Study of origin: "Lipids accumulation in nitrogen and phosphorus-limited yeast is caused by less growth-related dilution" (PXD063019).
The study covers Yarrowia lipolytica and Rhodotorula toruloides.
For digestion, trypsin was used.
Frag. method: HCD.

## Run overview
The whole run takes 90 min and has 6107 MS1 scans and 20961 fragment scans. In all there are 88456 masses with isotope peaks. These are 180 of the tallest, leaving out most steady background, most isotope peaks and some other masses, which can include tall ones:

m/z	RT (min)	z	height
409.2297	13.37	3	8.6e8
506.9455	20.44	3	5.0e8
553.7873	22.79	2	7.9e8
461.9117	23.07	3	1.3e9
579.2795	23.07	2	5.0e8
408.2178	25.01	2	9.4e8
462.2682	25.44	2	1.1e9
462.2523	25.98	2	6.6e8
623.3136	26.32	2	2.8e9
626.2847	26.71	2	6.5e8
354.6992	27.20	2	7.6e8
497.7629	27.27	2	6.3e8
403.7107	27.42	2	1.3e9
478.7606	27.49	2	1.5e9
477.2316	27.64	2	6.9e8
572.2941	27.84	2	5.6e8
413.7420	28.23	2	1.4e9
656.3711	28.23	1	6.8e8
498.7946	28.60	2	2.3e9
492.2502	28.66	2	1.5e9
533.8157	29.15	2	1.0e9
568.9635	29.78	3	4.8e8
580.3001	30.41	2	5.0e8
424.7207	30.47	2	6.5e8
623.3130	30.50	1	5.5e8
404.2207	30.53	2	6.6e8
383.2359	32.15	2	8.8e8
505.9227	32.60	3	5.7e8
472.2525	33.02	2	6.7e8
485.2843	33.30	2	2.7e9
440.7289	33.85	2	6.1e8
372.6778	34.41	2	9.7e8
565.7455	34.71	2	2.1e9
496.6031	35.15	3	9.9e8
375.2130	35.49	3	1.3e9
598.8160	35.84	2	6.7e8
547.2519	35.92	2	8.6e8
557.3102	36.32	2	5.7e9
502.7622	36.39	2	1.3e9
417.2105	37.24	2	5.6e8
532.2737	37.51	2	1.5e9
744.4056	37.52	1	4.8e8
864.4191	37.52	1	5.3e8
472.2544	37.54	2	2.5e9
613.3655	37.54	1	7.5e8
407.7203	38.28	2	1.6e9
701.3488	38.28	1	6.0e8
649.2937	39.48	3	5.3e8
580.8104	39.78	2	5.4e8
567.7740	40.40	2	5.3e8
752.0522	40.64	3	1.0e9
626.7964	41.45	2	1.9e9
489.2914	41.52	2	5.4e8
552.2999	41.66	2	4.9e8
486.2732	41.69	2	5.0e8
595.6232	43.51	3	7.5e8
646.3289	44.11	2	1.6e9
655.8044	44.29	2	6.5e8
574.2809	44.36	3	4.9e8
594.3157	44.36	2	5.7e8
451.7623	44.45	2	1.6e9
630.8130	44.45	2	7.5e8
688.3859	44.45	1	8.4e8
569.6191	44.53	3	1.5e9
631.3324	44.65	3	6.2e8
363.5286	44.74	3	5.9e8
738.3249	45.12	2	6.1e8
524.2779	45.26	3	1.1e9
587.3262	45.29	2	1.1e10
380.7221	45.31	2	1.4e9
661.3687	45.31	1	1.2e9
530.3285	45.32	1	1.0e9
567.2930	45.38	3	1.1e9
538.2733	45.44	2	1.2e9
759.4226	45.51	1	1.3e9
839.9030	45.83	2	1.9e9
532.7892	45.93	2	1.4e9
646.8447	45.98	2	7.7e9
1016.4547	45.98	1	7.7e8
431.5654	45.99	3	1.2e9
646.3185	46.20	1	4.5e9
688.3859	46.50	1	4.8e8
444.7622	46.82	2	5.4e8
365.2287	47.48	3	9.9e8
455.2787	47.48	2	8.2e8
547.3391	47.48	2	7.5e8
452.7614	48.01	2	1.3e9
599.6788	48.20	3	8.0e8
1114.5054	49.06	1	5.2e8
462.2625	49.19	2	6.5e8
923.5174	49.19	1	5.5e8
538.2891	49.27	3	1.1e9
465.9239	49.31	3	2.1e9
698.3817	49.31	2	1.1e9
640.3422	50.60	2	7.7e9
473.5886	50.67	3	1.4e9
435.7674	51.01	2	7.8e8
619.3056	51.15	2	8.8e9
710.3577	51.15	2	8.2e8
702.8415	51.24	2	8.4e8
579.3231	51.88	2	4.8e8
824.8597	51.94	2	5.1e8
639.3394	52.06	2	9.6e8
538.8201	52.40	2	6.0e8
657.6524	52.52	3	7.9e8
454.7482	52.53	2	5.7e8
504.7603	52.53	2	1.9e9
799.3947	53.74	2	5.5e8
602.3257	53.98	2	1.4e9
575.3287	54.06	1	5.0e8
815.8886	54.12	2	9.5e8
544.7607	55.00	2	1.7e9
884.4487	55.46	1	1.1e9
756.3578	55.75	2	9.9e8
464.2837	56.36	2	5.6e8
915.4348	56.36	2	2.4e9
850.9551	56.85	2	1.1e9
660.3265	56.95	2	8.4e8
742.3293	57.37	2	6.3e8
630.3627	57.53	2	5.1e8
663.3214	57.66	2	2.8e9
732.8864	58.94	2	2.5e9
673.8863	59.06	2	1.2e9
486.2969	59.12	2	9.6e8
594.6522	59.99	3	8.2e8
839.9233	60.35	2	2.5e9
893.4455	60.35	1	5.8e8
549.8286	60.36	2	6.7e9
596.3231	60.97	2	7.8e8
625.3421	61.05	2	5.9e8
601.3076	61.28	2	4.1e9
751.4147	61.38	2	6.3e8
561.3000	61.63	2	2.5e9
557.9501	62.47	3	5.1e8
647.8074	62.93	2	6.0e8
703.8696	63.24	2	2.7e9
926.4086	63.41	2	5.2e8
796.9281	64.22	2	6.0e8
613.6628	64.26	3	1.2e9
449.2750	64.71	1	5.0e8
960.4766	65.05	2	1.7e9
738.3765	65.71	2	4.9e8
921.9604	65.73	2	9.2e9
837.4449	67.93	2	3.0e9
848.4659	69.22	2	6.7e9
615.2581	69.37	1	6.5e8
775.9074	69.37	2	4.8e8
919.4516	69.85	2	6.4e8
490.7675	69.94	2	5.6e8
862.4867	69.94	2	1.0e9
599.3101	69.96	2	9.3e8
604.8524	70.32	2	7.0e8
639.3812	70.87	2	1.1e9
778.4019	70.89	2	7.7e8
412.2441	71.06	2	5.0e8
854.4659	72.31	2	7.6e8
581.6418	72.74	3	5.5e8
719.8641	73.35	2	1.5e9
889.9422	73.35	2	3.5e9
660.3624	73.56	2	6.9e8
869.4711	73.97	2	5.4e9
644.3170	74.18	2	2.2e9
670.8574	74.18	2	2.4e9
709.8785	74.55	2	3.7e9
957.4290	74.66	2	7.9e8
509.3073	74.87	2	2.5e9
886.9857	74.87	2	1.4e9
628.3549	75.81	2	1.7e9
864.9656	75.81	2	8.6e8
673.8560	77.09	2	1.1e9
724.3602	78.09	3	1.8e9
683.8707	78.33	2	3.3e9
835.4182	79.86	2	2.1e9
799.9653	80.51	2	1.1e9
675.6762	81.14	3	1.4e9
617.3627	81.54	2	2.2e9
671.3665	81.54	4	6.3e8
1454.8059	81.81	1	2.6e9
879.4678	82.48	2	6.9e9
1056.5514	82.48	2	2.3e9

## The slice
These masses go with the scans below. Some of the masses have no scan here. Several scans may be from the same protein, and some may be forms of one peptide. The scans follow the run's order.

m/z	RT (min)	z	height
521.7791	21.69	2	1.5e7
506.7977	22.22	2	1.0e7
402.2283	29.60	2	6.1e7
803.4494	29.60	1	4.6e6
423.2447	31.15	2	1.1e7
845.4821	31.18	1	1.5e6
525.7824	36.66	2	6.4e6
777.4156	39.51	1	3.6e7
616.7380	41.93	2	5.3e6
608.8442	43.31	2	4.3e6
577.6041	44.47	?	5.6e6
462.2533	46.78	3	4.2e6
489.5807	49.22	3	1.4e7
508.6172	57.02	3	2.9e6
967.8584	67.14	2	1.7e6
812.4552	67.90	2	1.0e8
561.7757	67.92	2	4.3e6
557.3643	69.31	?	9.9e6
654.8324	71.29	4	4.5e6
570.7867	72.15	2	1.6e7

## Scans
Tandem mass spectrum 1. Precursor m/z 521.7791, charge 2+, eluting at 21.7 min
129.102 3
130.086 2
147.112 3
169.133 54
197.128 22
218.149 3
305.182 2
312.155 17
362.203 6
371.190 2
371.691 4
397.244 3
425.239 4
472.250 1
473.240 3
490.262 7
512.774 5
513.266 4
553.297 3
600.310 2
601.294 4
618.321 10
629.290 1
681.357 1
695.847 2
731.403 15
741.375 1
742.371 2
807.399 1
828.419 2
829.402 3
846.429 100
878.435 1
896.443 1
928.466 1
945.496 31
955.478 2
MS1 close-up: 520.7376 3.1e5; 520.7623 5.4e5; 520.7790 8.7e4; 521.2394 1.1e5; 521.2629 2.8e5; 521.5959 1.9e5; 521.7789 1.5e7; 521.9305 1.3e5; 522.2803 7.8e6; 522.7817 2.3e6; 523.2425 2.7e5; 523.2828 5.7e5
Likeliest peptide: PVDLQQGSAK, 99%
Protein: Uncharacterized protein (AAT19DRAFT_14177, A0A2T0AAW8)
Fragment annotation:
129.102 3 y1-H2O+
130.086 2 y1-NH3+
147.112 3 y1+
169.133 54 a2+
197.128 22 b2+
218.149 3 y2+
305.182 2 y3+
312.155 17 b3+
362.203 6 y4+
371.190 2 unassigned
371.691 4 unassigned
397.244 3 a4+
425.239 4 b4+
472.250 1 y5-H2O+
473.240 3 y5-NH3+
490.262 7 y5+
512.774 5 precursor-H2O++
513.266 4 precursor-NH3++
553.297 3 b5+
600.310 2 y6-H2O+
601.294 4 y6-NH3+
618.321 10 y6+
629.290 1 unassigned
681.357 1 b6+
695.847 2 unassigned
731.403 15 y7+
741.375 1 unassigned
742.371 2 unassigned
807.399 1 b8-H2O+
828.419 2 y8-H2O+
829.402 3 y8-NH3+
846.429 100 y8+
878.435 1 b9-H2O+
896.443 1 b9+
928.466 1 y9-NH3+
945.496 31 y9+
955.478 2 unassigned

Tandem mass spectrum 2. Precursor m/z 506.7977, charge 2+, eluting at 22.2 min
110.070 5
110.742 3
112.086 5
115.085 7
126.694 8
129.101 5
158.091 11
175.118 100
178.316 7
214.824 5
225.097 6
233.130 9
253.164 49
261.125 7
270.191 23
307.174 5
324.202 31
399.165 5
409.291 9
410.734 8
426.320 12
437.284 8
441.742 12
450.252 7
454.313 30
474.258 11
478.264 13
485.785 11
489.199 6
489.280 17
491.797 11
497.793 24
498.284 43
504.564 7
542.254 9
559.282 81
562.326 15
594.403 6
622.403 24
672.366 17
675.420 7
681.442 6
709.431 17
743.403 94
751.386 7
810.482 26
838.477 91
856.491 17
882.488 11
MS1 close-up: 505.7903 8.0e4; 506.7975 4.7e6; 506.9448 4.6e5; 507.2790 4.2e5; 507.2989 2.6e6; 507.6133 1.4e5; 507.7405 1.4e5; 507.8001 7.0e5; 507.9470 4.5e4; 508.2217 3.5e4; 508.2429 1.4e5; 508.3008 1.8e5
Likeliest peptide: LRAIPASER, 99%
Protein: Lysine--tRNA ligase (FGENESH: predicted gene_2.35, A0A0K3C937)
Fragment annotation:
110.070 5 unassigned
110.742 3 unassigned
112.086 5 R-NH3 immonium
115.085 7 unassigned
126.694 8 unassigned
129.101 5 unassigned
158.091 11 y1-NH3+
175.118 100 y1+
178.316 7 unassigned
214.824 5 unassigned
225.097 6 unassigned
233.130 9 unassigned
253.164 49 b2-NH3+
261.125 7 unassigned
270.191 23 b2+
307.174 5 unassigned
324.202 31 b3-NH3+
399.165 5 unassigned
409.291 9 unassigned
410.734 8 b8-H2O++
426.320 12 a4+
437.284 8 b4-NH3+
441.742 12 y8-NH3++
450.252 7 y8++
454.313 30 b4+
474.258 11 unassigned
478.264 13 unassigned
485.785 11 unassigned
489.199 6 unassigned
489.280 17 unassigned
491.797 11 unassigned
497.793 24 precursor-H2O++
498.284 43 precursor-NH3++
504.564 7 unassigned
542.254 9 y5-NH3+
559.282 81 y5+
562.326 15 unassigned
594.403 6 a6+
622.403 24 b6+
672.366 17 y6+
675.420 7 unassigned
681.442 6 a7+
709.431 17 b7+
743.403 94 y7+
751.386 7 unassigned
810.482 26 a8+
838.477 91 b8+
856.491 17 unassigned
882.488 11 unassigned

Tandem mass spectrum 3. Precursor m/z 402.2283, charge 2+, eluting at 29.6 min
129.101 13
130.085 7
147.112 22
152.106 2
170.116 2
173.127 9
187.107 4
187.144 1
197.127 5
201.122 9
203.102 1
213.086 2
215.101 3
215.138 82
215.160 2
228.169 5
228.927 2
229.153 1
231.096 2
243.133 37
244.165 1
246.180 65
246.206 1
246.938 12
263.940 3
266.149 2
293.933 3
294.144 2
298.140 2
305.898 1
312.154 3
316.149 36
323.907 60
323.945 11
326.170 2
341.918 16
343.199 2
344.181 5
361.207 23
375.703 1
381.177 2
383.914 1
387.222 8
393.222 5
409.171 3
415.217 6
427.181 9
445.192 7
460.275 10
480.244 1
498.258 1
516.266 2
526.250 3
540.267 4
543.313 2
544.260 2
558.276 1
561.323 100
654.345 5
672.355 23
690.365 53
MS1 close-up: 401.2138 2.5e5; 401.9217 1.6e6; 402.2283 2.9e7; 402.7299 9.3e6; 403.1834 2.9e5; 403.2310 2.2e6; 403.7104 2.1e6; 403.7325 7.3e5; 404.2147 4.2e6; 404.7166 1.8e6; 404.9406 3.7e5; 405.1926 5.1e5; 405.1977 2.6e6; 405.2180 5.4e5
Likeliest peptide: LETVDVK, 95%
Protein: Probable electron transfer flavoprotein subunit beta (RHTO0S_09e04148g, A0A061BBX0)
Fragment annotation:
129.101 13 y1-H2O+
130.085 7 y1-NH3+
147.112 22 y1+
152.106 2 unassigned
170.116 2 unassigned
173.127 9 internal-TV-CO
187.107 4 internal-VD-CO
187.144 1 unassigned
197.127 5 unassigned
201.122 9 internal-TV
203.102 1 internal-ET-CO
213.086 2 internal-ET-H2O
215.101 3 internal-VD
215.138 82 a2+
215.160 2 unassigned
228.169 5 y2-H2O+
228.927 2 unassigned
229.153 1 y2-NH3+
231.096 2 internal-ET
243.133 37 b2+
244.165 1 unassigned
246.180 65 y2+
246.206 1 unassigned
246.938 12 unassigned
263.940 3 unassigned
266.149 2 unassigned
293.933 3 unassigned
294.144 2 unassigned
298.140 2 internal-TVD-H2O
305.898 1 unassigned
312.154 3 unassigned
316.149 36 internal-TVD
323.907 60 unassigned
323.945 11 unassigned
326.170 2 b3-H2O+
341.918 16 unassigned
343.199 2 y3-H2O+
344.181 5 b3+
361.207 23 y3+
375.703 1 unassigned
381.177 2 unassigned
383.914 1 unassigned
387.222 8 unassigned
393.222 5 precursor-H2O++
409.171 3 unassigned
415.217 6 internal-TVDV
427.181 9 unassigned
445.192 7 internal-ETVD
460.275 10 y4+
480.244 1 unassigned
498.258 1 unassigned
516.266 2 unassigned
526.250 3 unassigned
540.267 4 b5-H2O+
543.313 2 y5-H2O+
544.260 2 unassigned
558.276 1 b5+
561.323 100 y5+
654.345 5 unassigned
672.355 23 y6-H2O+
690.365 53 y6+

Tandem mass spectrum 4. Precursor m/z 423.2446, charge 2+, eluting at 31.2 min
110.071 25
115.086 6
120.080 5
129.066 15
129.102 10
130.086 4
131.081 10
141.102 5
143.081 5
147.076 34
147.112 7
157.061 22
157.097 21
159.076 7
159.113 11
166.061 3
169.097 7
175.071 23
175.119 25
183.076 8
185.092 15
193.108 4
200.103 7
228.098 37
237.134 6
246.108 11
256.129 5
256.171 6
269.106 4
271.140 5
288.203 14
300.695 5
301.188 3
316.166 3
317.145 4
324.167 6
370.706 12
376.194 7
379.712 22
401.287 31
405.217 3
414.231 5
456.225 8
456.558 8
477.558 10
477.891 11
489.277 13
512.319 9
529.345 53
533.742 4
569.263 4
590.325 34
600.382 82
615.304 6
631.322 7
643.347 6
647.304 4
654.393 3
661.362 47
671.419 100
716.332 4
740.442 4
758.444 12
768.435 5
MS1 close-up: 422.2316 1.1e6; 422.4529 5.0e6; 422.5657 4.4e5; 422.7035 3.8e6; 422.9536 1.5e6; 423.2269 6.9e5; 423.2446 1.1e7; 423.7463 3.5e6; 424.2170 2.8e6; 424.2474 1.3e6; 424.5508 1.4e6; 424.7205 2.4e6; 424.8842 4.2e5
Likeliest peptide: SSAAQLIR, 99%
Protein: RHTO0S16e00870g1_1 (RHTO0S_16e00870g, A0A061BJK8)
Fragment annotation:
110.071 25 unassigned
115.086 6 internal-AA-CO
120.080 5 unassigned
129.066 15 unassigned
129.102 10 unassigned
130.086 4 unassigned
131.081 10 internal-SA-CO
141.102 5 unassigned
143.081 5 internal-AA
147.076 34 a2+
147.112 7 unassigned
157.061 22 b2-H2O+
157.097 21 unassigned
159.076 7 internal-SA
159.113 11 unassigned
166.061 3 unassigned
169.097 7 unassigned
175.071 23 b2+
175.119 25 y1+
183.076 8 unassigned
185.092 15 unassigned
193.108 4 unassigned
200.103 7 internal-AQ
228.098 37 b3-H2O+
237.134 6 unassigned
246.108 11 b3+
256.129 5 unassigned
256.171 6 unassigned
269.106 4 unassigned
271.140 5 internal-AAQ
288.203 14 y2+
300.695 5 y5++
301.188 3 unassigned
316.166 3 unassigned
317.145 4 b4+
324.167 6 unassigned
370.706 12 unassigned
376.194 7 unassigned
379.712 22 unassigned
401.287 31 y3+
405.217 3 unassigned
414.231 5 unassigned
456.225 8 unassigned
456.558 8 unassigned
477.558 10 unassigned
477.891 11 unassigned
489.277 13 unassigned
512.319 9 y4-NH3+
529.345 53 y4+
533.742 4 unassigned
569.263 4 unassigned
590.325 34 unassigned
600.382 82 y5+
615.304 6 unassigned
631.322 7 unassigned
643.347 6 unassigned
647.304 4 unassigned
654.393 3 y6-NH3+
661.362 47 unassigned
671.419 100 y6+
716.332 4 unassigned
740.442 4 y7-H2O+
758.444 12 unassigned
768.435 5 unassigned

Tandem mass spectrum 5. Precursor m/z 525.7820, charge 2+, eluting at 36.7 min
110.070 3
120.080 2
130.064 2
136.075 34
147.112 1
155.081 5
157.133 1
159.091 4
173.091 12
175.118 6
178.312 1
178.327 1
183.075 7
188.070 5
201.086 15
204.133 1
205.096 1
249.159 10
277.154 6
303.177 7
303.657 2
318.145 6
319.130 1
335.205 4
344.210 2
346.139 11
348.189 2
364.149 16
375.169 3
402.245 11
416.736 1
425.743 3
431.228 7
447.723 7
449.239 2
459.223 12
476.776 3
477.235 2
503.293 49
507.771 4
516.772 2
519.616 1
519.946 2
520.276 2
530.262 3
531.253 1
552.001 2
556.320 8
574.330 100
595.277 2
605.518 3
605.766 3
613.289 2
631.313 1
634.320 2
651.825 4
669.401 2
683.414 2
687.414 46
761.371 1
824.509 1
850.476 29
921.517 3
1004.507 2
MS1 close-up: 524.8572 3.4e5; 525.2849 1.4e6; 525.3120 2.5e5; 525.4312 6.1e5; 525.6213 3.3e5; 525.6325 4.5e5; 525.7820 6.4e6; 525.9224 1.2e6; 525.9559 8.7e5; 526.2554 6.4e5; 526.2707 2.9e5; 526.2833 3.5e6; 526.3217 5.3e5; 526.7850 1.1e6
Likeliest peptide: EAYLATVQR, 99%
Protein: sphinganine-1-phosphate aldolase (RHTO0S_06e00496g, A0A061B0X5)
Fragment annotation:
110.070 3 unassigned
120.080 2 unassigned
130.064 2 unassigned
136.075 34 Y immonium
147.112 1 unassigned
155.081 5 unassigned
157.133 1 unassigned
159.091 4 unassigned
173.091 12 a2+
175.118 6 y1+
178.312 1 unassigned
178.327 1 unassigned
183.075 7 b2-H2O+
188.070 5 unassigned
201.086 15 b2+
204.133 1 unassigned
205.096 1 unassigned
249.159 10 internal-YL-CO
277.154 6 internal-YL
303.177 7 y2+
303.657 2 unassigned
318.145 6 unassigned
319.130 1 unassigned
335.205 4 y6-H2O++
344.210 2 y6++
346.139 11 b3-H2O+
348.189 2 internal-AYL
364.149 16 b3+
375.169 3 unassigned
402.245 11 y3+
416.736 1 y7-H2O++
425.743 3 y7++
431.228 7 unassigned
447.723 7 unassigned
449.239 2 a4+
459.223 12 b4-H2O+
476.776 3 unassigned
477.235 2 b4+
503.293 49 y4+
507.771 4 unassigned
516.772 2 precursor-H2O++
519.616 1 unassigned
519.946 2 unassigned
520.276 2 unassigned
530.262 3 b5-H2O+
531.253 1 unassigned
552.001 2 unassigned
556.320 8 y5-H2O+
574.330 100 y5+
595.277 2 unassigned
605.518 3 unassigned
605.766 3 unassigned
613.289 2 unassigned
631.313 1 b6-H2O+
634.320 2 unassigned
651.825 4 unassigned
669.401 2 y6-H2O+
683.414 2 unassigned
687.414 46 y6+
761.371 1 unassigned
824.509 1 unassigned
850.476 29 y7+
921.517 3 y8+
1004.507 2 unassigned

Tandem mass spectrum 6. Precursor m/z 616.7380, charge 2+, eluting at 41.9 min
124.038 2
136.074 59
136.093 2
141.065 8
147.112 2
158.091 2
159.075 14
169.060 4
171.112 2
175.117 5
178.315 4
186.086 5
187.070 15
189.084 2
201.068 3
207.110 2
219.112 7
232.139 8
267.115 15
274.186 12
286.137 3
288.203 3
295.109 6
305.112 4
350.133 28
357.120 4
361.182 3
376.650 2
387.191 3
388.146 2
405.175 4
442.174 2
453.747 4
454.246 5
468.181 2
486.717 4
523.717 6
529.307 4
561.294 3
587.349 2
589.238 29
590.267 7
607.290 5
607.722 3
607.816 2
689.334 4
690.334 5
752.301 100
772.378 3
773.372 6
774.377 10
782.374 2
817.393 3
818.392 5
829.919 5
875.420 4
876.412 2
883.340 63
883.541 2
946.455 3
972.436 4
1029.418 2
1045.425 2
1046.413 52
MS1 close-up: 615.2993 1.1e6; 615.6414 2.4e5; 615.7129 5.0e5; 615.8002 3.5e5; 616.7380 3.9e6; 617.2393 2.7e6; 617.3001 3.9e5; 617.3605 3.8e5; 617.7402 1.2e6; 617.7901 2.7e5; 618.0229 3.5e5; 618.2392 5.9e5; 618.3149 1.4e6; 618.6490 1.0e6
Likeliest peptide: GEYMYC[Nethylmaleimide]EGR, 99%
Protein: Intradiol ring-cleavage dioxygenase (AAT19DRAFT_12306, A0A2T0AFV7)
Fragment annotation:
124.038 2 unassigned
136.074 59 Y immonium
136.093 2 unassigned
141.065 8 unassigned
147.112 2 unassigned
158.091 2 y1-NH3+
159.075 14 a2+
169.060 4 b2-H2O+
171.112 2 unassigned
175.117 5 y1+
178.315 4 unassigned
186.086 5 unassigned
187.070 15 b2+
189.084 2 unassigned
201.068 3 unassigned
207.110 2 unassigned
219.112 7 unassigned
232.139 8 y2+
267.115 15 internal-YM-CO
274.186 12 unassigned
286.137 3 unassigned
288.203 3 unassigned
295.109 6 internal-YM
305.112 4 unassigned
350.133 28 b3+
357.120 4 unassigned
361.182 3 y3+
376.650 2 y5++
387.191 3 unassigned
388.146 2 unassigned
405.175 4 unassigned
442.174 2 y6++
453.747 4 unassigned
454.246 5 unassigned
468.181 2 unassigned
486.717 4 unassigned
523.717 6 unassigned
529.307 4 unassigned
561.294 3 unassigned
587.349 2 unassigned
589.238 29 y4+
590.267 7 unassigned
607.290 5 unassigned
607.722 3 unassigned
607.816 2 unassigned
689.334 4 unassigned
690.334 5 unassigned
752.301 100 y5+
772.378 3 unassigned
773.372 6 unassigned
774.377 10 unassigned
782.374 2 unassigned
817.393 3 unassigned
818.392 5 unassigned
829.919 5 unassigned
875.420 4 unassigned
876.412 2 unassigned
883.340 63 y6+
883.541 2 unassigned
946.455 3 unassigned
972.436 4 unassigned
1029.418 2 unassigned
1045.425 2 unassigned
1046.413 52 y7+

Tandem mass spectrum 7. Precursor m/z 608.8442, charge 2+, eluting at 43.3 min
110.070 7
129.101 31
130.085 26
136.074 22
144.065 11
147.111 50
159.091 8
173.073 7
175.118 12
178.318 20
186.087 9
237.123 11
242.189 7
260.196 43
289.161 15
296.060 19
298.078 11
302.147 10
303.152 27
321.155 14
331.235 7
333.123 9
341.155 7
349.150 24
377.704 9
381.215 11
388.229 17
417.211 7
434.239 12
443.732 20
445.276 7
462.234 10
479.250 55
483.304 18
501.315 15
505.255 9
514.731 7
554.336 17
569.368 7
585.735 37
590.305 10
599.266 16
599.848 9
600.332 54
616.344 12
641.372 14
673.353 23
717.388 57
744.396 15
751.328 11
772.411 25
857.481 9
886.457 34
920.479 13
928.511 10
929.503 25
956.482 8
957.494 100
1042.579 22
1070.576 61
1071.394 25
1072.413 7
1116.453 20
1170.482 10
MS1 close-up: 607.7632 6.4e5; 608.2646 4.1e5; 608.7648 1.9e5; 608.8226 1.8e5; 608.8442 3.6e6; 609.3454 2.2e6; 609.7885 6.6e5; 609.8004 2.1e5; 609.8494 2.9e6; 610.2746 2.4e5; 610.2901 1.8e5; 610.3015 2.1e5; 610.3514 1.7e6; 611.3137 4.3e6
Likeliest peptide: RNLVASMNALK, 98%
Protein: GARP complex subunit Vps53 (Rt10032_c04g1831, A0A511KEG6)
Fragment annotation:
110.070 7 unassigned
129.101 31 y1-H2O+
130.085 26 y1-NH3+
136.074 22 unassigned
144.065 11 unassigned
147.111 50 y1+
159.091 8 unassigned
173.073 7 unassigned
175.118 12 unassigned
178.318 20 unassigned
186.087 9 internal-NA
237.123 11 unassigned
242.189 7 unassigned
260.196 43 y2+
289.161 15 unassigned
296.060 19 unassigned
298.078 11 unassigned
302.147 10 unassigned
303.152 27 unassigned
321.155 14 unassigned
331.235 7 y3+
333.123 9 internal-SMN
341.155 7 unassigned
349.150 24 unassigned
377.704 9 b7-H2O++
381.215 11 unassigned
388.229 17 unassigned
417.211 7 unassigned
434.239 12 unassigned
443.732 20 b8++
445.276 7 y4+
462.234 10 unassigned
479.250 55 b9++
483.304 18 b4+
501.315 15 unassigned
505.255 9 unassigned
514.731 7 unassigned
554.336 17 b5+
569.368 7 unassigned
585.735 37 unassigned
590.305 10 unassigned
599.266 16 unassigned
599.848 9 unassigned
600.332 54 precursor-NH3++
616.344 12 unassigned
641.372 14 b6+
673.353 23 unassigned
717.388 57 unassigned
744.396 15 unassigned
751.328 11 unassigned
772.411 25 b7+
857.481 9 unassigned
886.457 34 b8+
920.479 13 unassigned
928.511 10 unassigned
929.503 25 y9-NH3+
956.482 8 unassigned
957.494 100 b9+
1042.579 22 y10-H2O+
1070.576 61 b10+
1071.394 25 unassigned
1072.413 7 unassigned
1116.453 20 unassigned
1170.482 10 unassigned

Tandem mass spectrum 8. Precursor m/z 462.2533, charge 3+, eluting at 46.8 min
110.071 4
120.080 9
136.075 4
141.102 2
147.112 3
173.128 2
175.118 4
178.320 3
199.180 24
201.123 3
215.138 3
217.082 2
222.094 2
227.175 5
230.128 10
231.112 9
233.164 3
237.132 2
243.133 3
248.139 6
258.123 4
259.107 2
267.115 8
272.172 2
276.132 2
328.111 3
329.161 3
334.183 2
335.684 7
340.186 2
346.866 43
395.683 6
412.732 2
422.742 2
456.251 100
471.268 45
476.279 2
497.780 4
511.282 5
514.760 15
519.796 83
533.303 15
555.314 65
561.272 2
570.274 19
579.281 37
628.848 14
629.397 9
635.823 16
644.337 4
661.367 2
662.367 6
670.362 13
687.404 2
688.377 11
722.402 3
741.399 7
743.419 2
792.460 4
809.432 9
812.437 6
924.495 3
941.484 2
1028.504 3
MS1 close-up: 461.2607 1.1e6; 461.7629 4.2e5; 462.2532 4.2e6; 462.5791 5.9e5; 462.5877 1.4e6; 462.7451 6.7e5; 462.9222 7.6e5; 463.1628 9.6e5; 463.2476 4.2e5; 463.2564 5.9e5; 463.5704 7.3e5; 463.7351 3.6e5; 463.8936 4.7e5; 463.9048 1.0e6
Likeliest peptide: QFAPPRPAFTPR, 99%
Protein: pH-response regulator protein palC (FGENESH: predicted gene_18.40, A0A0K3CRA0)
Fragment annotation:
110.071 4 unassigned
120.080 9 F immonium
136.075 4 unassigned
141.102 2 unassigned
147.112 3 unassigned
173.128 2 unassigned
175.118 4 y1+
178.320 3 unassigned
199.180 24 unassigned
201.123 3 unassigned
215.138 3 unassigned
217.082 2 unassigned
222.094 2 unassigned
227.175 5 unassigned
230.128 10 unassigned
231.112 9 unassigned
233.164 3 unassigned
237.132 2 unassigned
243.133 3 unassigned
248.139 6 a2+
258.123 4 b2-H2O+
259.107 2 b2-NH3+
267.115 8 unassigned
272.172 2 y2+
276.132 2 b2+
328.111 3 unassigned
329.161 3 b3-H2O+
334.183 2 unassigned
335.684 7 y6-H2O++
340.186 2 b6-H2O++
346.866 43 y9+++
395.683 6 unassigned
412.732 2 unassigned
422.742 2 y7++
456.251 100 precursor-H2O+++
471.268 45 y8++
476.279 2 unassigned
497.780 4 unassigned
511.282 5 y9-NH3++
514.760 15 unassigned
519.796 83 y9++
533.303 15 unassigned
555.314 65 y10++
561.272 2 unassigned
570.274 19 unassigned
579.281 37 unassigned
628.848 14 y11++
629.397 9 unassigned
635.823 16 unassigned
644.337 4 unassigned
661.367 2 unassigned
662.367 6 unassigned
670.362 13 y6-H2O+
687.404 2 unassigned
688.377 11 y6+
722.402 3 unassigned
741.399 7 unassigned
743.419 2 unassigned
792.460 4 unassigned
809.432 9 unassigned
812.437 6 unassigned
924.495 3 unassigned
941.484 2 unassigned
1028.504 3 unassigned

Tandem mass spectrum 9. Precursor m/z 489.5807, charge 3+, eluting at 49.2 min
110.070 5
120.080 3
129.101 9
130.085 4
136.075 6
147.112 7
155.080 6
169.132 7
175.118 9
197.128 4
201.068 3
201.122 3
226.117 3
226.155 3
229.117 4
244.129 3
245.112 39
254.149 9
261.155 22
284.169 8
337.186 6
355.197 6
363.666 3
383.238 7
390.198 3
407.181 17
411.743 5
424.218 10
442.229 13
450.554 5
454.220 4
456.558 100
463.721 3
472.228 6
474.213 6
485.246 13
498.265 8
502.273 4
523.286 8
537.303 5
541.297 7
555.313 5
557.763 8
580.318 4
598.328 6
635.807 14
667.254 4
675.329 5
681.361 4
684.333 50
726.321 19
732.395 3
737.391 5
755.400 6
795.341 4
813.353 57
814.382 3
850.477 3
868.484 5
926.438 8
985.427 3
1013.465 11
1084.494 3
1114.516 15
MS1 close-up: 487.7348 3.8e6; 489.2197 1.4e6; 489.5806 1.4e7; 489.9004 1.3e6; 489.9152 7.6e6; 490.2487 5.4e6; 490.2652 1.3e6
Likeliest peptide: VPGVTSISC[Nethylmaleimide]DVHK, 99%
Protein: sphinganine-1-phosphate aldolase (RHTO0S_06e00496g, A0A061B0X5)
Fragment annotation:
110.070 5 H immonium
120.080 3 unassigned
129.101 9 y1-H2O+
130.085 4 y1-NH3+
136.075 6 unassigned
147.112 7 y1+
155.080 6 internal-PG
169.132 7 a2+
175.118 9 unassigned
197.128 4 b2+
201.068 3 unassigned
201.122 3 internal-VT
226.117 3 unassigned
226.155 3 a3+
229.117 4 unassigned
244.129 3 unassigned
245.112 39 unassigned
254.149 9 b3+
261.155 22 unassigned
284.169 8 y2+
337.186 6 unassigned
355.197 6 internal-PGVT
363.666 3 y5++
383.238 7 y3+
390.198 3 unassigned
407.181 17 y6++
411.743 5 unassigned
424.218 10 unassigned
442.229 13 internal-PGVTS
450.554 5 unassigned
454.220 4 unassigned
456.558 100 y12+++
463.721 3 y7++
472.228 6 unassigned
474.213 6 unassigned
485.246 13 unassigned
498.265 8 y4+
502.273 4 unassigned
523.286 8 b6-H2O+
537.303 5 unassigned
541.297 7 b6+
555.313 5 internal-PGVTSI
557.763 8 y9++
580.318 4 unassigned
598.328 6 unassigned
635.807 14 y11++
667.254 4 unassigned
675.329 5 y12-H2O++
681.361 4 unassigned
684.333 50 y12++
726.321 19 y5+
732.395 3 unassigned
737.391 5 unassigned
755.400 6 unassigned
795.341 4 y6-H2O+
813.353 57 y6+
814.382 3 unassigned
850.477 3 unassigned
868.484 5 unassigned
926.438 8 y7+
985.427 3 unassigned
1013.465 11 y8+
1084.494 3 b10+
1114.516 15 y9+

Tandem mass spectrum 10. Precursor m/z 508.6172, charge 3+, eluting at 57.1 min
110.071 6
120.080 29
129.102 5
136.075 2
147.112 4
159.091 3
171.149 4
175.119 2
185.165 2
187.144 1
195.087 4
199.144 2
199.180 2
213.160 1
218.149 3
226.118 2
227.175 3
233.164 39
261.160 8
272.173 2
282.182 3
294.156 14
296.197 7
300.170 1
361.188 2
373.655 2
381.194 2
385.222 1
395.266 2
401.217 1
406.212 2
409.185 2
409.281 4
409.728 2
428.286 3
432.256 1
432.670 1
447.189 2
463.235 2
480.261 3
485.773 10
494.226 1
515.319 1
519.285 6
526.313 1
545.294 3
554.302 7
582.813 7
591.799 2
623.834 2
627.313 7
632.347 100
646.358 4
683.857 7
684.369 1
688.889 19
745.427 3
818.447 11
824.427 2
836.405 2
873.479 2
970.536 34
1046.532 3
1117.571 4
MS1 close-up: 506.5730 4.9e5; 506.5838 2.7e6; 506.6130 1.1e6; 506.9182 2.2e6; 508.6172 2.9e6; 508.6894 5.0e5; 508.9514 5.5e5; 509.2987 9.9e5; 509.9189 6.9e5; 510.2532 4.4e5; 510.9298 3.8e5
Likeliest peptide: FIVGHPQVMSPLAK, 99%
Protein: Lysine--tRNA ligase (FGENESH: predicted gene_2.35, A0A0K3C937)
Fragment annotation:
110.071 6 H immonium
120.080 29 F immonium
129.102 5 y1-H2O+
136.075 2 unassigned
147.112 4 y1+
159.091 3 unassigned
171.149 4 unassigned
175.119 2 unassigned
185.165 2 internal-IV-CO
187.144 1 unassigned
195.087 4 internal-GH
199.144 2 unassigned
199.180 2 unassigned
213.160 1 internal-IV
218.149 3 y2+
226.118 2 internal-PQ
227.175 3 unassigned
233.164 39 a2+
261.160 8 b2+
272.173 2 unassigned
282.182 3 internal-PLA
294.156 14 internal-VGH
296.197 7 unassigned
300.170 1 unassigned
361.188 2 unassigned
373.655 2 unassigned
381.194 2 unassigned
385.222 1 unassigned
395.266 2 unassigned
401.217 1 unassigned
406.212 2 unassigned
409.185 2 unassigned
409.281 4 unassigned
409.728 2 unassigned
428.286 3 y4+
432.256 1 unassigned
432.670 1 unassigned
447.189 2 unassigned
463.235 2 unassigned
480.261 3 unassigned
485.773 10 y9++
494.226 1 unassigned
515.319 1 y5+
519.285 6 unassigned
526.313 1 a5+
545.294 3 y10-H2O++
554.302 7 b5+
582.813 7 y11++
591.799 2 unassigned
623.834 2 y12-NH3++
627.313 7 unassigned
632.347 100 y12++
646.358 4 y6+
683.857 7 unassigned
684.369 1 unassigned
688.889 19 y13++
745.427 3 y7+
818.447 11 unassigned
824.427 2 unassigned
836.405 2 unassigned
873.479 2 y8+
970.536 34 y9+
1046.532 3 unassigned
1117.571 4 unassigned

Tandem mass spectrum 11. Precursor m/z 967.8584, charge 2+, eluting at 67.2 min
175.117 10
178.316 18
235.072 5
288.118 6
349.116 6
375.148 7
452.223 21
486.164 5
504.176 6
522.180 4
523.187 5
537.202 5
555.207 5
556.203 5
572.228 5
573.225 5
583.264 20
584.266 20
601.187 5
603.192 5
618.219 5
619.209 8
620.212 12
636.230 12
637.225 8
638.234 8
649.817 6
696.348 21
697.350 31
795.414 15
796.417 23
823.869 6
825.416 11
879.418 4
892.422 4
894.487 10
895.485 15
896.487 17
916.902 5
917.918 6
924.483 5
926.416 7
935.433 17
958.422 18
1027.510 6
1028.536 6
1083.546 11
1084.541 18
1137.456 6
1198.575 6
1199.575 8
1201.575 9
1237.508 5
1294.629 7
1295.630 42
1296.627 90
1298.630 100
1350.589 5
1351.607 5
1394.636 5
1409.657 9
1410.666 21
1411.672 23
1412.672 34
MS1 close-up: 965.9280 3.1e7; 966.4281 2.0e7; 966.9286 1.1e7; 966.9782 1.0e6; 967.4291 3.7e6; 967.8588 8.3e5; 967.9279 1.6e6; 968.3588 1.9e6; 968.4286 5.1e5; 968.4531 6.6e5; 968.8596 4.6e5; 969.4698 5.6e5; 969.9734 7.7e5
Likeliest peptide: no peptide assigned

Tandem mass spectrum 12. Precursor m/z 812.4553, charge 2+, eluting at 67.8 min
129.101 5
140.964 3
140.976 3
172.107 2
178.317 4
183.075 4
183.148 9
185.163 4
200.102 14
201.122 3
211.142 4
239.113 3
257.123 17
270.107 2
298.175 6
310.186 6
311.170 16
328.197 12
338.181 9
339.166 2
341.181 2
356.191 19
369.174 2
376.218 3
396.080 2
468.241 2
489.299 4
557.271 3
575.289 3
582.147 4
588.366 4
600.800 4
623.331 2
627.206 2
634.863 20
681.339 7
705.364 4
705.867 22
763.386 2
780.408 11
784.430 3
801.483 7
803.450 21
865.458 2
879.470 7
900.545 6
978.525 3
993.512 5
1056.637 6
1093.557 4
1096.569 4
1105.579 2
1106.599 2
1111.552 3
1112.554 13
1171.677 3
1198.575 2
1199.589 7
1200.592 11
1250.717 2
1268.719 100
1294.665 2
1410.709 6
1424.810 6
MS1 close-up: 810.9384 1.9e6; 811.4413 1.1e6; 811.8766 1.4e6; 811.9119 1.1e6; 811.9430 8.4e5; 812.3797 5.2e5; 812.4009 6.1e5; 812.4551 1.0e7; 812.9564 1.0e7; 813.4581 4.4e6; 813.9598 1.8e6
Likeliest peptide: QAGVPDGVVNVVLTQK, 99%
Protein: Succinate-semialdehyde dehydrogenase (RHTO0S_04e07118g, A0A061AY13)
Fragment annotation:
129.101 5 y1-H2O+
140.964 3 unassigned
140.976 3 unassigned
172.107 2 a2+
178.317 4 unassigned
183.075 4 b2-NH3+
183.148 9 unassigned
185.163 4 unassigned
200.102 14 b2+
201.122 3 unassigned
211.142 4 unassigned
239.113 3 b3-H2O+
257.123 17 b3+
270.107 2 internal-PDG
298.175 6 unassigned
310.186 6 unassigned
311.170 16 unassigned
328.197 12 a4+
338.181 9 b4-H2O+
339.166 2 b4-NH3+
341.181 2 unassigned
356.191 19 b4+
369.174 2 internal-GVPD
376.218 3 y3+
396.080 2 unassigned
468.241 2 internal-PDGVV
489.299 4 y4+
557.271 3 unassigned
575.289 3 unassigned
582.147 4 unassigned
588.366 4 y5+
600.800 4 unassigned
623.331 2 unassigned
627.206 2 unassigned
634.863 20 y12++
681.339 7 unassigned
705.364 4 unassigned
705.867 22 unassigned
763.386 2 unassigned
780.408 11 unassigned
784.430 3 unassigned
801.483 7 y7+
803.450 21 precursor-H2O++
865.458 2 unassigned
879.470 7 unassigned
900.545 6 y8+
978.525 3 unassigned
993.512 5 unassigned
1056.637 6 y10+
1093.557 4 unassigned
1096.569 4 unassigned
1105.579 2 unassigned
1106.599 2 unassigned
1111.552 3 unassigned
1112.554 13 unassigned
1171.677 3 y11+
1198.575 2 unassigned
1199.589 7 unassigned
1200.592 11 unassigned
1250.717 2 y12-H2O+
1268.719 100 y12+
1294.665 2 unassigned
1410.709 6 unassigned
1424.810 6 y14+

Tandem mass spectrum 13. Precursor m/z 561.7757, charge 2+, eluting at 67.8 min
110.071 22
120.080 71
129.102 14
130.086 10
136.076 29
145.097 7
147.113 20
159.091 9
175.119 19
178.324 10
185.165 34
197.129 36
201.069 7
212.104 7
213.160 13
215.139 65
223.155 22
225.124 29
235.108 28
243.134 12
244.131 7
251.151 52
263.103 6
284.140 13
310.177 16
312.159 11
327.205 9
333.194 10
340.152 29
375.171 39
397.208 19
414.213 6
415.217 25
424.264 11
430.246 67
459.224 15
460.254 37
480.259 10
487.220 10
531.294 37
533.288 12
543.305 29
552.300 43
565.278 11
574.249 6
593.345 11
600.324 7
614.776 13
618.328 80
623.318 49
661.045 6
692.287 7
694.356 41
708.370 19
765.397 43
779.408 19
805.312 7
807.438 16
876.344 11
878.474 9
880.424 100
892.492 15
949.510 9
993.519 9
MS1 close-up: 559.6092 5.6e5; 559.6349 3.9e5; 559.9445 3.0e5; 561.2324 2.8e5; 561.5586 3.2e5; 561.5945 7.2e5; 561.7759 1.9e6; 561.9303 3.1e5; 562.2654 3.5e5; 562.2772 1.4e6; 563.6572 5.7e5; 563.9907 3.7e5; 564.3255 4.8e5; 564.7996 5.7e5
Likeliest peptide: ELDFSTPWK, 99%
Protein: Lysine--tRNA ligase (FGENESH: predicted gene_2.35, A0A0K3C937)
Fragment annotation:
110.071 22 unassigned
120.080 71 F immonium
129.102 14 y1-H2O+
130.086 10 y1-NH3+
136.076 29 unassigned
145.097 7 unassigned
147.113 20 y1+
159.091 9 W immonium
175.119 19 unassigned
178.324 10 unassigned
185.165 34 unassigned
197.129 36 unassigned
201.069 7 unassigned
212.104 7 unassigned
213.160 13 unassigned
215.139 65 a2+
223.155 22 unassigned
225.124 29 b2-H2O+
235.108 28 internal-FS
243.134 12 b2+
244.131 7 unassigned
251.151 52 unassigned
263.103 6 internal-DF
284.140 13 internal-PW
310.177 16 unassigned
312.159 11 unassigned
327.205 9 unassigned
333.194 10 y2+
340.152 29 b3-H2O+
375.171 39 unassigned
397.208 19 unassigned
414.213 6 unassigned
415.217 25 unassigned
424.264 11 unassigned
430.246 67 y3+
459.224 15 unassigned
460.254 37 unassigned
480.259 10 unassigned
487.220 10 b4-H2O+
531.294 37 y4+
533.288 12 unassigned
543.305 29 unassigned
552.300 43 unassigned
565.278 11 unassigned
574.249 6 b5-H2O+
593.345 11 unassigned
600.324 7 unassigned
614.776 13 unassigned
618.328 80 y5+
623.318 49 unassigned
661.045 6 unassigned
692.287 7 unassigned
694.356 41 unassigned
708.370 19 unassigned
765.397 43 y6+
779.408 19 unassigned
805.312 7 unassigned
807.438 16 unassigned
876.344 11 unassigned
878.474 9 unassigned
880.424 100 y7+
892.492 15 unassigned
949.510 9 unassigned
993.519 9 unassigned

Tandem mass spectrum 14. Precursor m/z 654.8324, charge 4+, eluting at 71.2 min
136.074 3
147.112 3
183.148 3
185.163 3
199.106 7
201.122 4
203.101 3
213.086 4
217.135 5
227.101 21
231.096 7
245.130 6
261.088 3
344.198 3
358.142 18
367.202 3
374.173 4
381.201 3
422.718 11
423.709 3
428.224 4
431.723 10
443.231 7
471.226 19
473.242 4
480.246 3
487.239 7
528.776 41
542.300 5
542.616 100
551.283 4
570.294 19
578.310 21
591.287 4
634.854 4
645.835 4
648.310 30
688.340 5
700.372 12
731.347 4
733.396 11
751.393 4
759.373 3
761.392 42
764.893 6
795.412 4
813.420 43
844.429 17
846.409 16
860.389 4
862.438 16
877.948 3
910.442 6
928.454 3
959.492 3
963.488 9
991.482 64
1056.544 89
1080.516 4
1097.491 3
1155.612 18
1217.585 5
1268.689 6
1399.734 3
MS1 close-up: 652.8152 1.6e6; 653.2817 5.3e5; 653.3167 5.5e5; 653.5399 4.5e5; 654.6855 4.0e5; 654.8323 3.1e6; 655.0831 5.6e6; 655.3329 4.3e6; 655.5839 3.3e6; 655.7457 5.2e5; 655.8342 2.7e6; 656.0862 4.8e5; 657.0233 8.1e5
Likeliest peptide: ARAEYGITEPEMIVPISAHAAFDK, 99%
Protein: sphinganine-1-phosphate aldolase (RHTO0S_06e00496g, A0A061B0X5)
Fragment annotation:
136.074 3 Y immonium
147.112 3 y1+
183.148 3 unassigned
185.163 3 unassigned
199.106 7 internal-EP-CO
201.122 4 internal-IS
203.101 3 internal-TE-CO
213.086 4 internal-TE-H2O
217.135 5 internal-MI-CO
227.101 21 internal-EP
231.096 7 internal-TE
245.130 6 internal-MI
261.088 3 internal-EM
344.198 3 internal-MIV
358.142 18 internal-PEM
367.202 3 unassigned
374.173 4 internal-EMI
381.201 3 b7++
422.718 11 b8-H2O++
423.709 3 y8++
428.224 4 b4+
431.723 10 b8++
443.231 7 unassigned
471.226 19 internal-PEMI
473.242 4 internal-EMIV
480.246 3 y4+
487.239 7 b9-H2O++
528.776 41 y10++
542.300 5 unassigned
542.616 100 y15+++
551.283 4 y5+
570.294 19 internal-PEMIV
578.310 21 y11++
591.287 4 b5+
634.854 4 y12++
645.835 4 unassigned
648.310 30 b6+
688.340 5 y6+
700.372 12 y13++
731.347 4 b13++
733.396 11 a7+
751.393 4 unassigned
759.373 3 y7+
761.392 42 b7+
764.893 6 y14++
795.412 4 unassigned
813.420 43 y15++
844.429 17 b8-H2O+
846.409 16 y8+
860.389 4 unassigned
862.438 16 b8+
877.948 3 y16++
910.442 6 unassigned
928.454 3 unassigned
959.492 3 y9+
963.488 9 a9+
991.482 64 b9+
1056.544 89 y10+
1080.516 4 unassigned
1097.491 3 unassigned
1155.612 18 y11+
1217.585 5 b11+
1268.689 6 y12+
1399.734 3 y13+

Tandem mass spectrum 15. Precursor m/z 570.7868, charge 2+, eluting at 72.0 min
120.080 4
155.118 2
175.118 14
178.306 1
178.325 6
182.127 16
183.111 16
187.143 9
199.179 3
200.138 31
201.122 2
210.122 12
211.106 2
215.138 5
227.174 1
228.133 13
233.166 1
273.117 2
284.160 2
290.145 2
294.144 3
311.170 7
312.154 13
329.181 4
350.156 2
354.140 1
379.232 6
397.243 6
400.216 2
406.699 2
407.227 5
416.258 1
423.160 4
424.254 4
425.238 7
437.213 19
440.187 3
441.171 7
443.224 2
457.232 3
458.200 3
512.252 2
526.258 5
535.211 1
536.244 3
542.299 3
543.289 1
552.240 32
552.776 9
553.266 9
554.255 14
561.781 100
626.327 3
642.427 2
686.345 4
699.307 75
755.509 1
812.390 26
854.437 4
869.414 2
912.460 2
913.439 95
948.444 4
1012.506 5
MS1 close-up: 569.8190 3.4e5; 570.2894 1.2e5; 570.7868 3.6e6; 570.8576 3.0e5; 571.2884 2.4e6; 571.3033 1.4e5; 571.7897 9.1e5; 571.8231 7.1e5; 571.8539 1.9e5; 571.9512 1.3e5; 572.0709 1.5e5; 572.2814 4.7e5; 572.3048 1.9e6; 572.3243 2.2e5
Likeliest peptide: QVTLFDFDR, 99%
Protein: Proteophosphoglycan ppg4 (FGENESH: predicted gene_1.740, A0A0K3C5E0)
Fragment annotation:
120.080 4 F immonium
155.118 2 unassigned
175.118 14 y1+
178.306 1 unassigned
178.325 6 unassigned
182.127 16 unassigned
183.111 16 internal-VT-H2O
187.143 9 internal-TL-CO
199.179 3 unassigned
200.138 31 a2+
201.122 2 internal-VT
210.122 12 b2-H2O+
211.106 2 b2-NH3+
215.138 5 internal-TL
227.174 1 unassigned
228.133 13 b2+
233.166 1 unassigned
273.117 2 y2-NH3+
284.160 2 unassigned
290.145 2 y2+
294.144 3 unassigned
311.170 7 b3-H2O+
312.154 13 b3-NH3+
329.181 4 b3+
350.156 2 y5++
354.140 1 unassigned
379.232 6 unassigned
397.243 6 unassigned
400.216 2 unassigned
406.699 2 y6++
407.227 5 unassigned
416.258 1 unassigned
423.160 4 unassigned
424.254 4 b4-H2O+
425.238 7 b4-NH3+
437.213 19 y3+
440.187 3 unassigned
441.171 7 unassigned
443.224 2 unassigned
457.232 3 unassigned
458.200 3 unassigned
512.252 2 unassigned
526.258 5 unassigned
535.211 1 y4-NH3+
536.244 3 unassigned
542.299 3 unassigned
543.289 1 unassigned
552.240 32 y4+
552.776 9 unassigned
553.266 9 unassigned
554.255 14 unassigned
561.781 100 precursor-H2O++
626.327 3 unassigned
642.427 2 unassigned
686.345 4 b6-H2O+
699.307 75 y5+
755.509 1 unassigned
812.390 26 y6+
854.437 4 unassigned
869.414 2 unassigned
912.460 2 unassigned
913.439 95 y7+
948.444 4 b8-H2O+
1012.506 5 y8+

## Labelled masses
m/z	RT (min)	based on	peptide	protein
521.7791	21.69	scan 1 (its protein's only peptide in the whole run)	PVDLQQGSAK	Uncharacterized protein (A0A2T0AAW8) (rests on one peptide)
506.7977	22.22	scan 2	LRAIPASER	Lysine--tRNA ligase (A0A0K3C937)
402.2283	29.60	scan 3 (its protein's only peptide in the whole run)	LETVDVK	Probable electron transfer flavoprotein subunit beta (A0A061BBX0) (rests on one peptide)
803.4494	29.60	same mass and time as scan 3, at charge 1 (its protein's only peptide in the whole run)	LETVDVK	Probable electron transfer flavoprotein subunit beta (A0A061BBX0) (rests on one peptide)
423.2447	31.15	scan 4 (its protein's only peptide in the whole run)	SSAAQLIR	RHTO0S16e00870g1_1 (A0A061BJK8) (rests on one peptide)
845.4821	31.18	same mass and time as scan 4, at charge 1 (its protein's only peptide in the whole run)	SSAAQLIR	RHTO0S16e00870g1_1 (A0A061BJK8) (rests on one peptide)
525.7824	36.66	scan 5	EAYLATVQR	sphinganine-1-phosphate aldolase (A0A061B0X5)
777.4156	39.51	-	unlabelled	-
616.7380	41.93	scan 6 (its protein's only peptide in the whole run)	GEYMYC[Nethylmaleimide]EGR	Intradiol ring-cleavage dioxygenase (A0A2T0AFV7) (rests on one peptide)
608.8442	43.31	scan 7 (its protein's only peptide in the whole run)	RNLVASMNALK	GARP complex subunit Vps53 (A0A511KEG6) (rests on one peptide)
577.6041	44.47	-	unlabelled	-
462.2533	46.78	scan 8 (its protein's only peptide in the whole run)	QFAPPRPAFTPR	pH-response regulator protein palC (A0A0K3CRA0) (rests on one peptide)
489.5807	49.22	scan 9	VPGVTSISC[Nethylmaleimide]DVHK	sphinganine-1-phosphate aldolase (A0A061B0X5)
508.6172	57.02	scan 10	FIVGHPQVMSPLAK	Lysine--tRNA ligase (A0A0K3C937)
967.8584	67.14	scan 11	unlabelled	-
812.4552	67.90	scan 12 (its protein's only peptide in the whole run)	QAGVPDGVVNVVLTQK	Succinate-semialdehyde dehydrogenase (A0A061AY13) (rests on one peptide)
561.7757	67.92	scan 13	ELDFSTPWK	Lysine--tRNA ligase (A0A0K3C937)
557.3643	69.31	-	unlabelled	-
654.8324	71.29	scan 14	ARAEYGITEPEMIVPISAHAAFDK	sphinganine-1-phosphate aldolase (A0A061B0X5)
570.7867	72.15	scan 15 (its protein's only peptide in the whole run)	QVTLFDFDR	Proteophosphoglycan ppg4 (A0A0K3C5E0) (rests on one peptide)

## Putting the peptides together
- Scans 2, 10 and 13: 3 peptides of Lysine--tRNA ligase (FGENESH: predicted gene_2.35, A0A0K3C937). These scans cover residues 132-140, 438-446 and 515-528 of its 653 residues.
- Scans 5, 9 and 14: 3 peptides of sphinganine-1-phosphate aldolase (RHTO0S_06e00496g, A0A061B0X5). These scans cover residues 54-62, 223-246 and 340-352 of its 559 residues.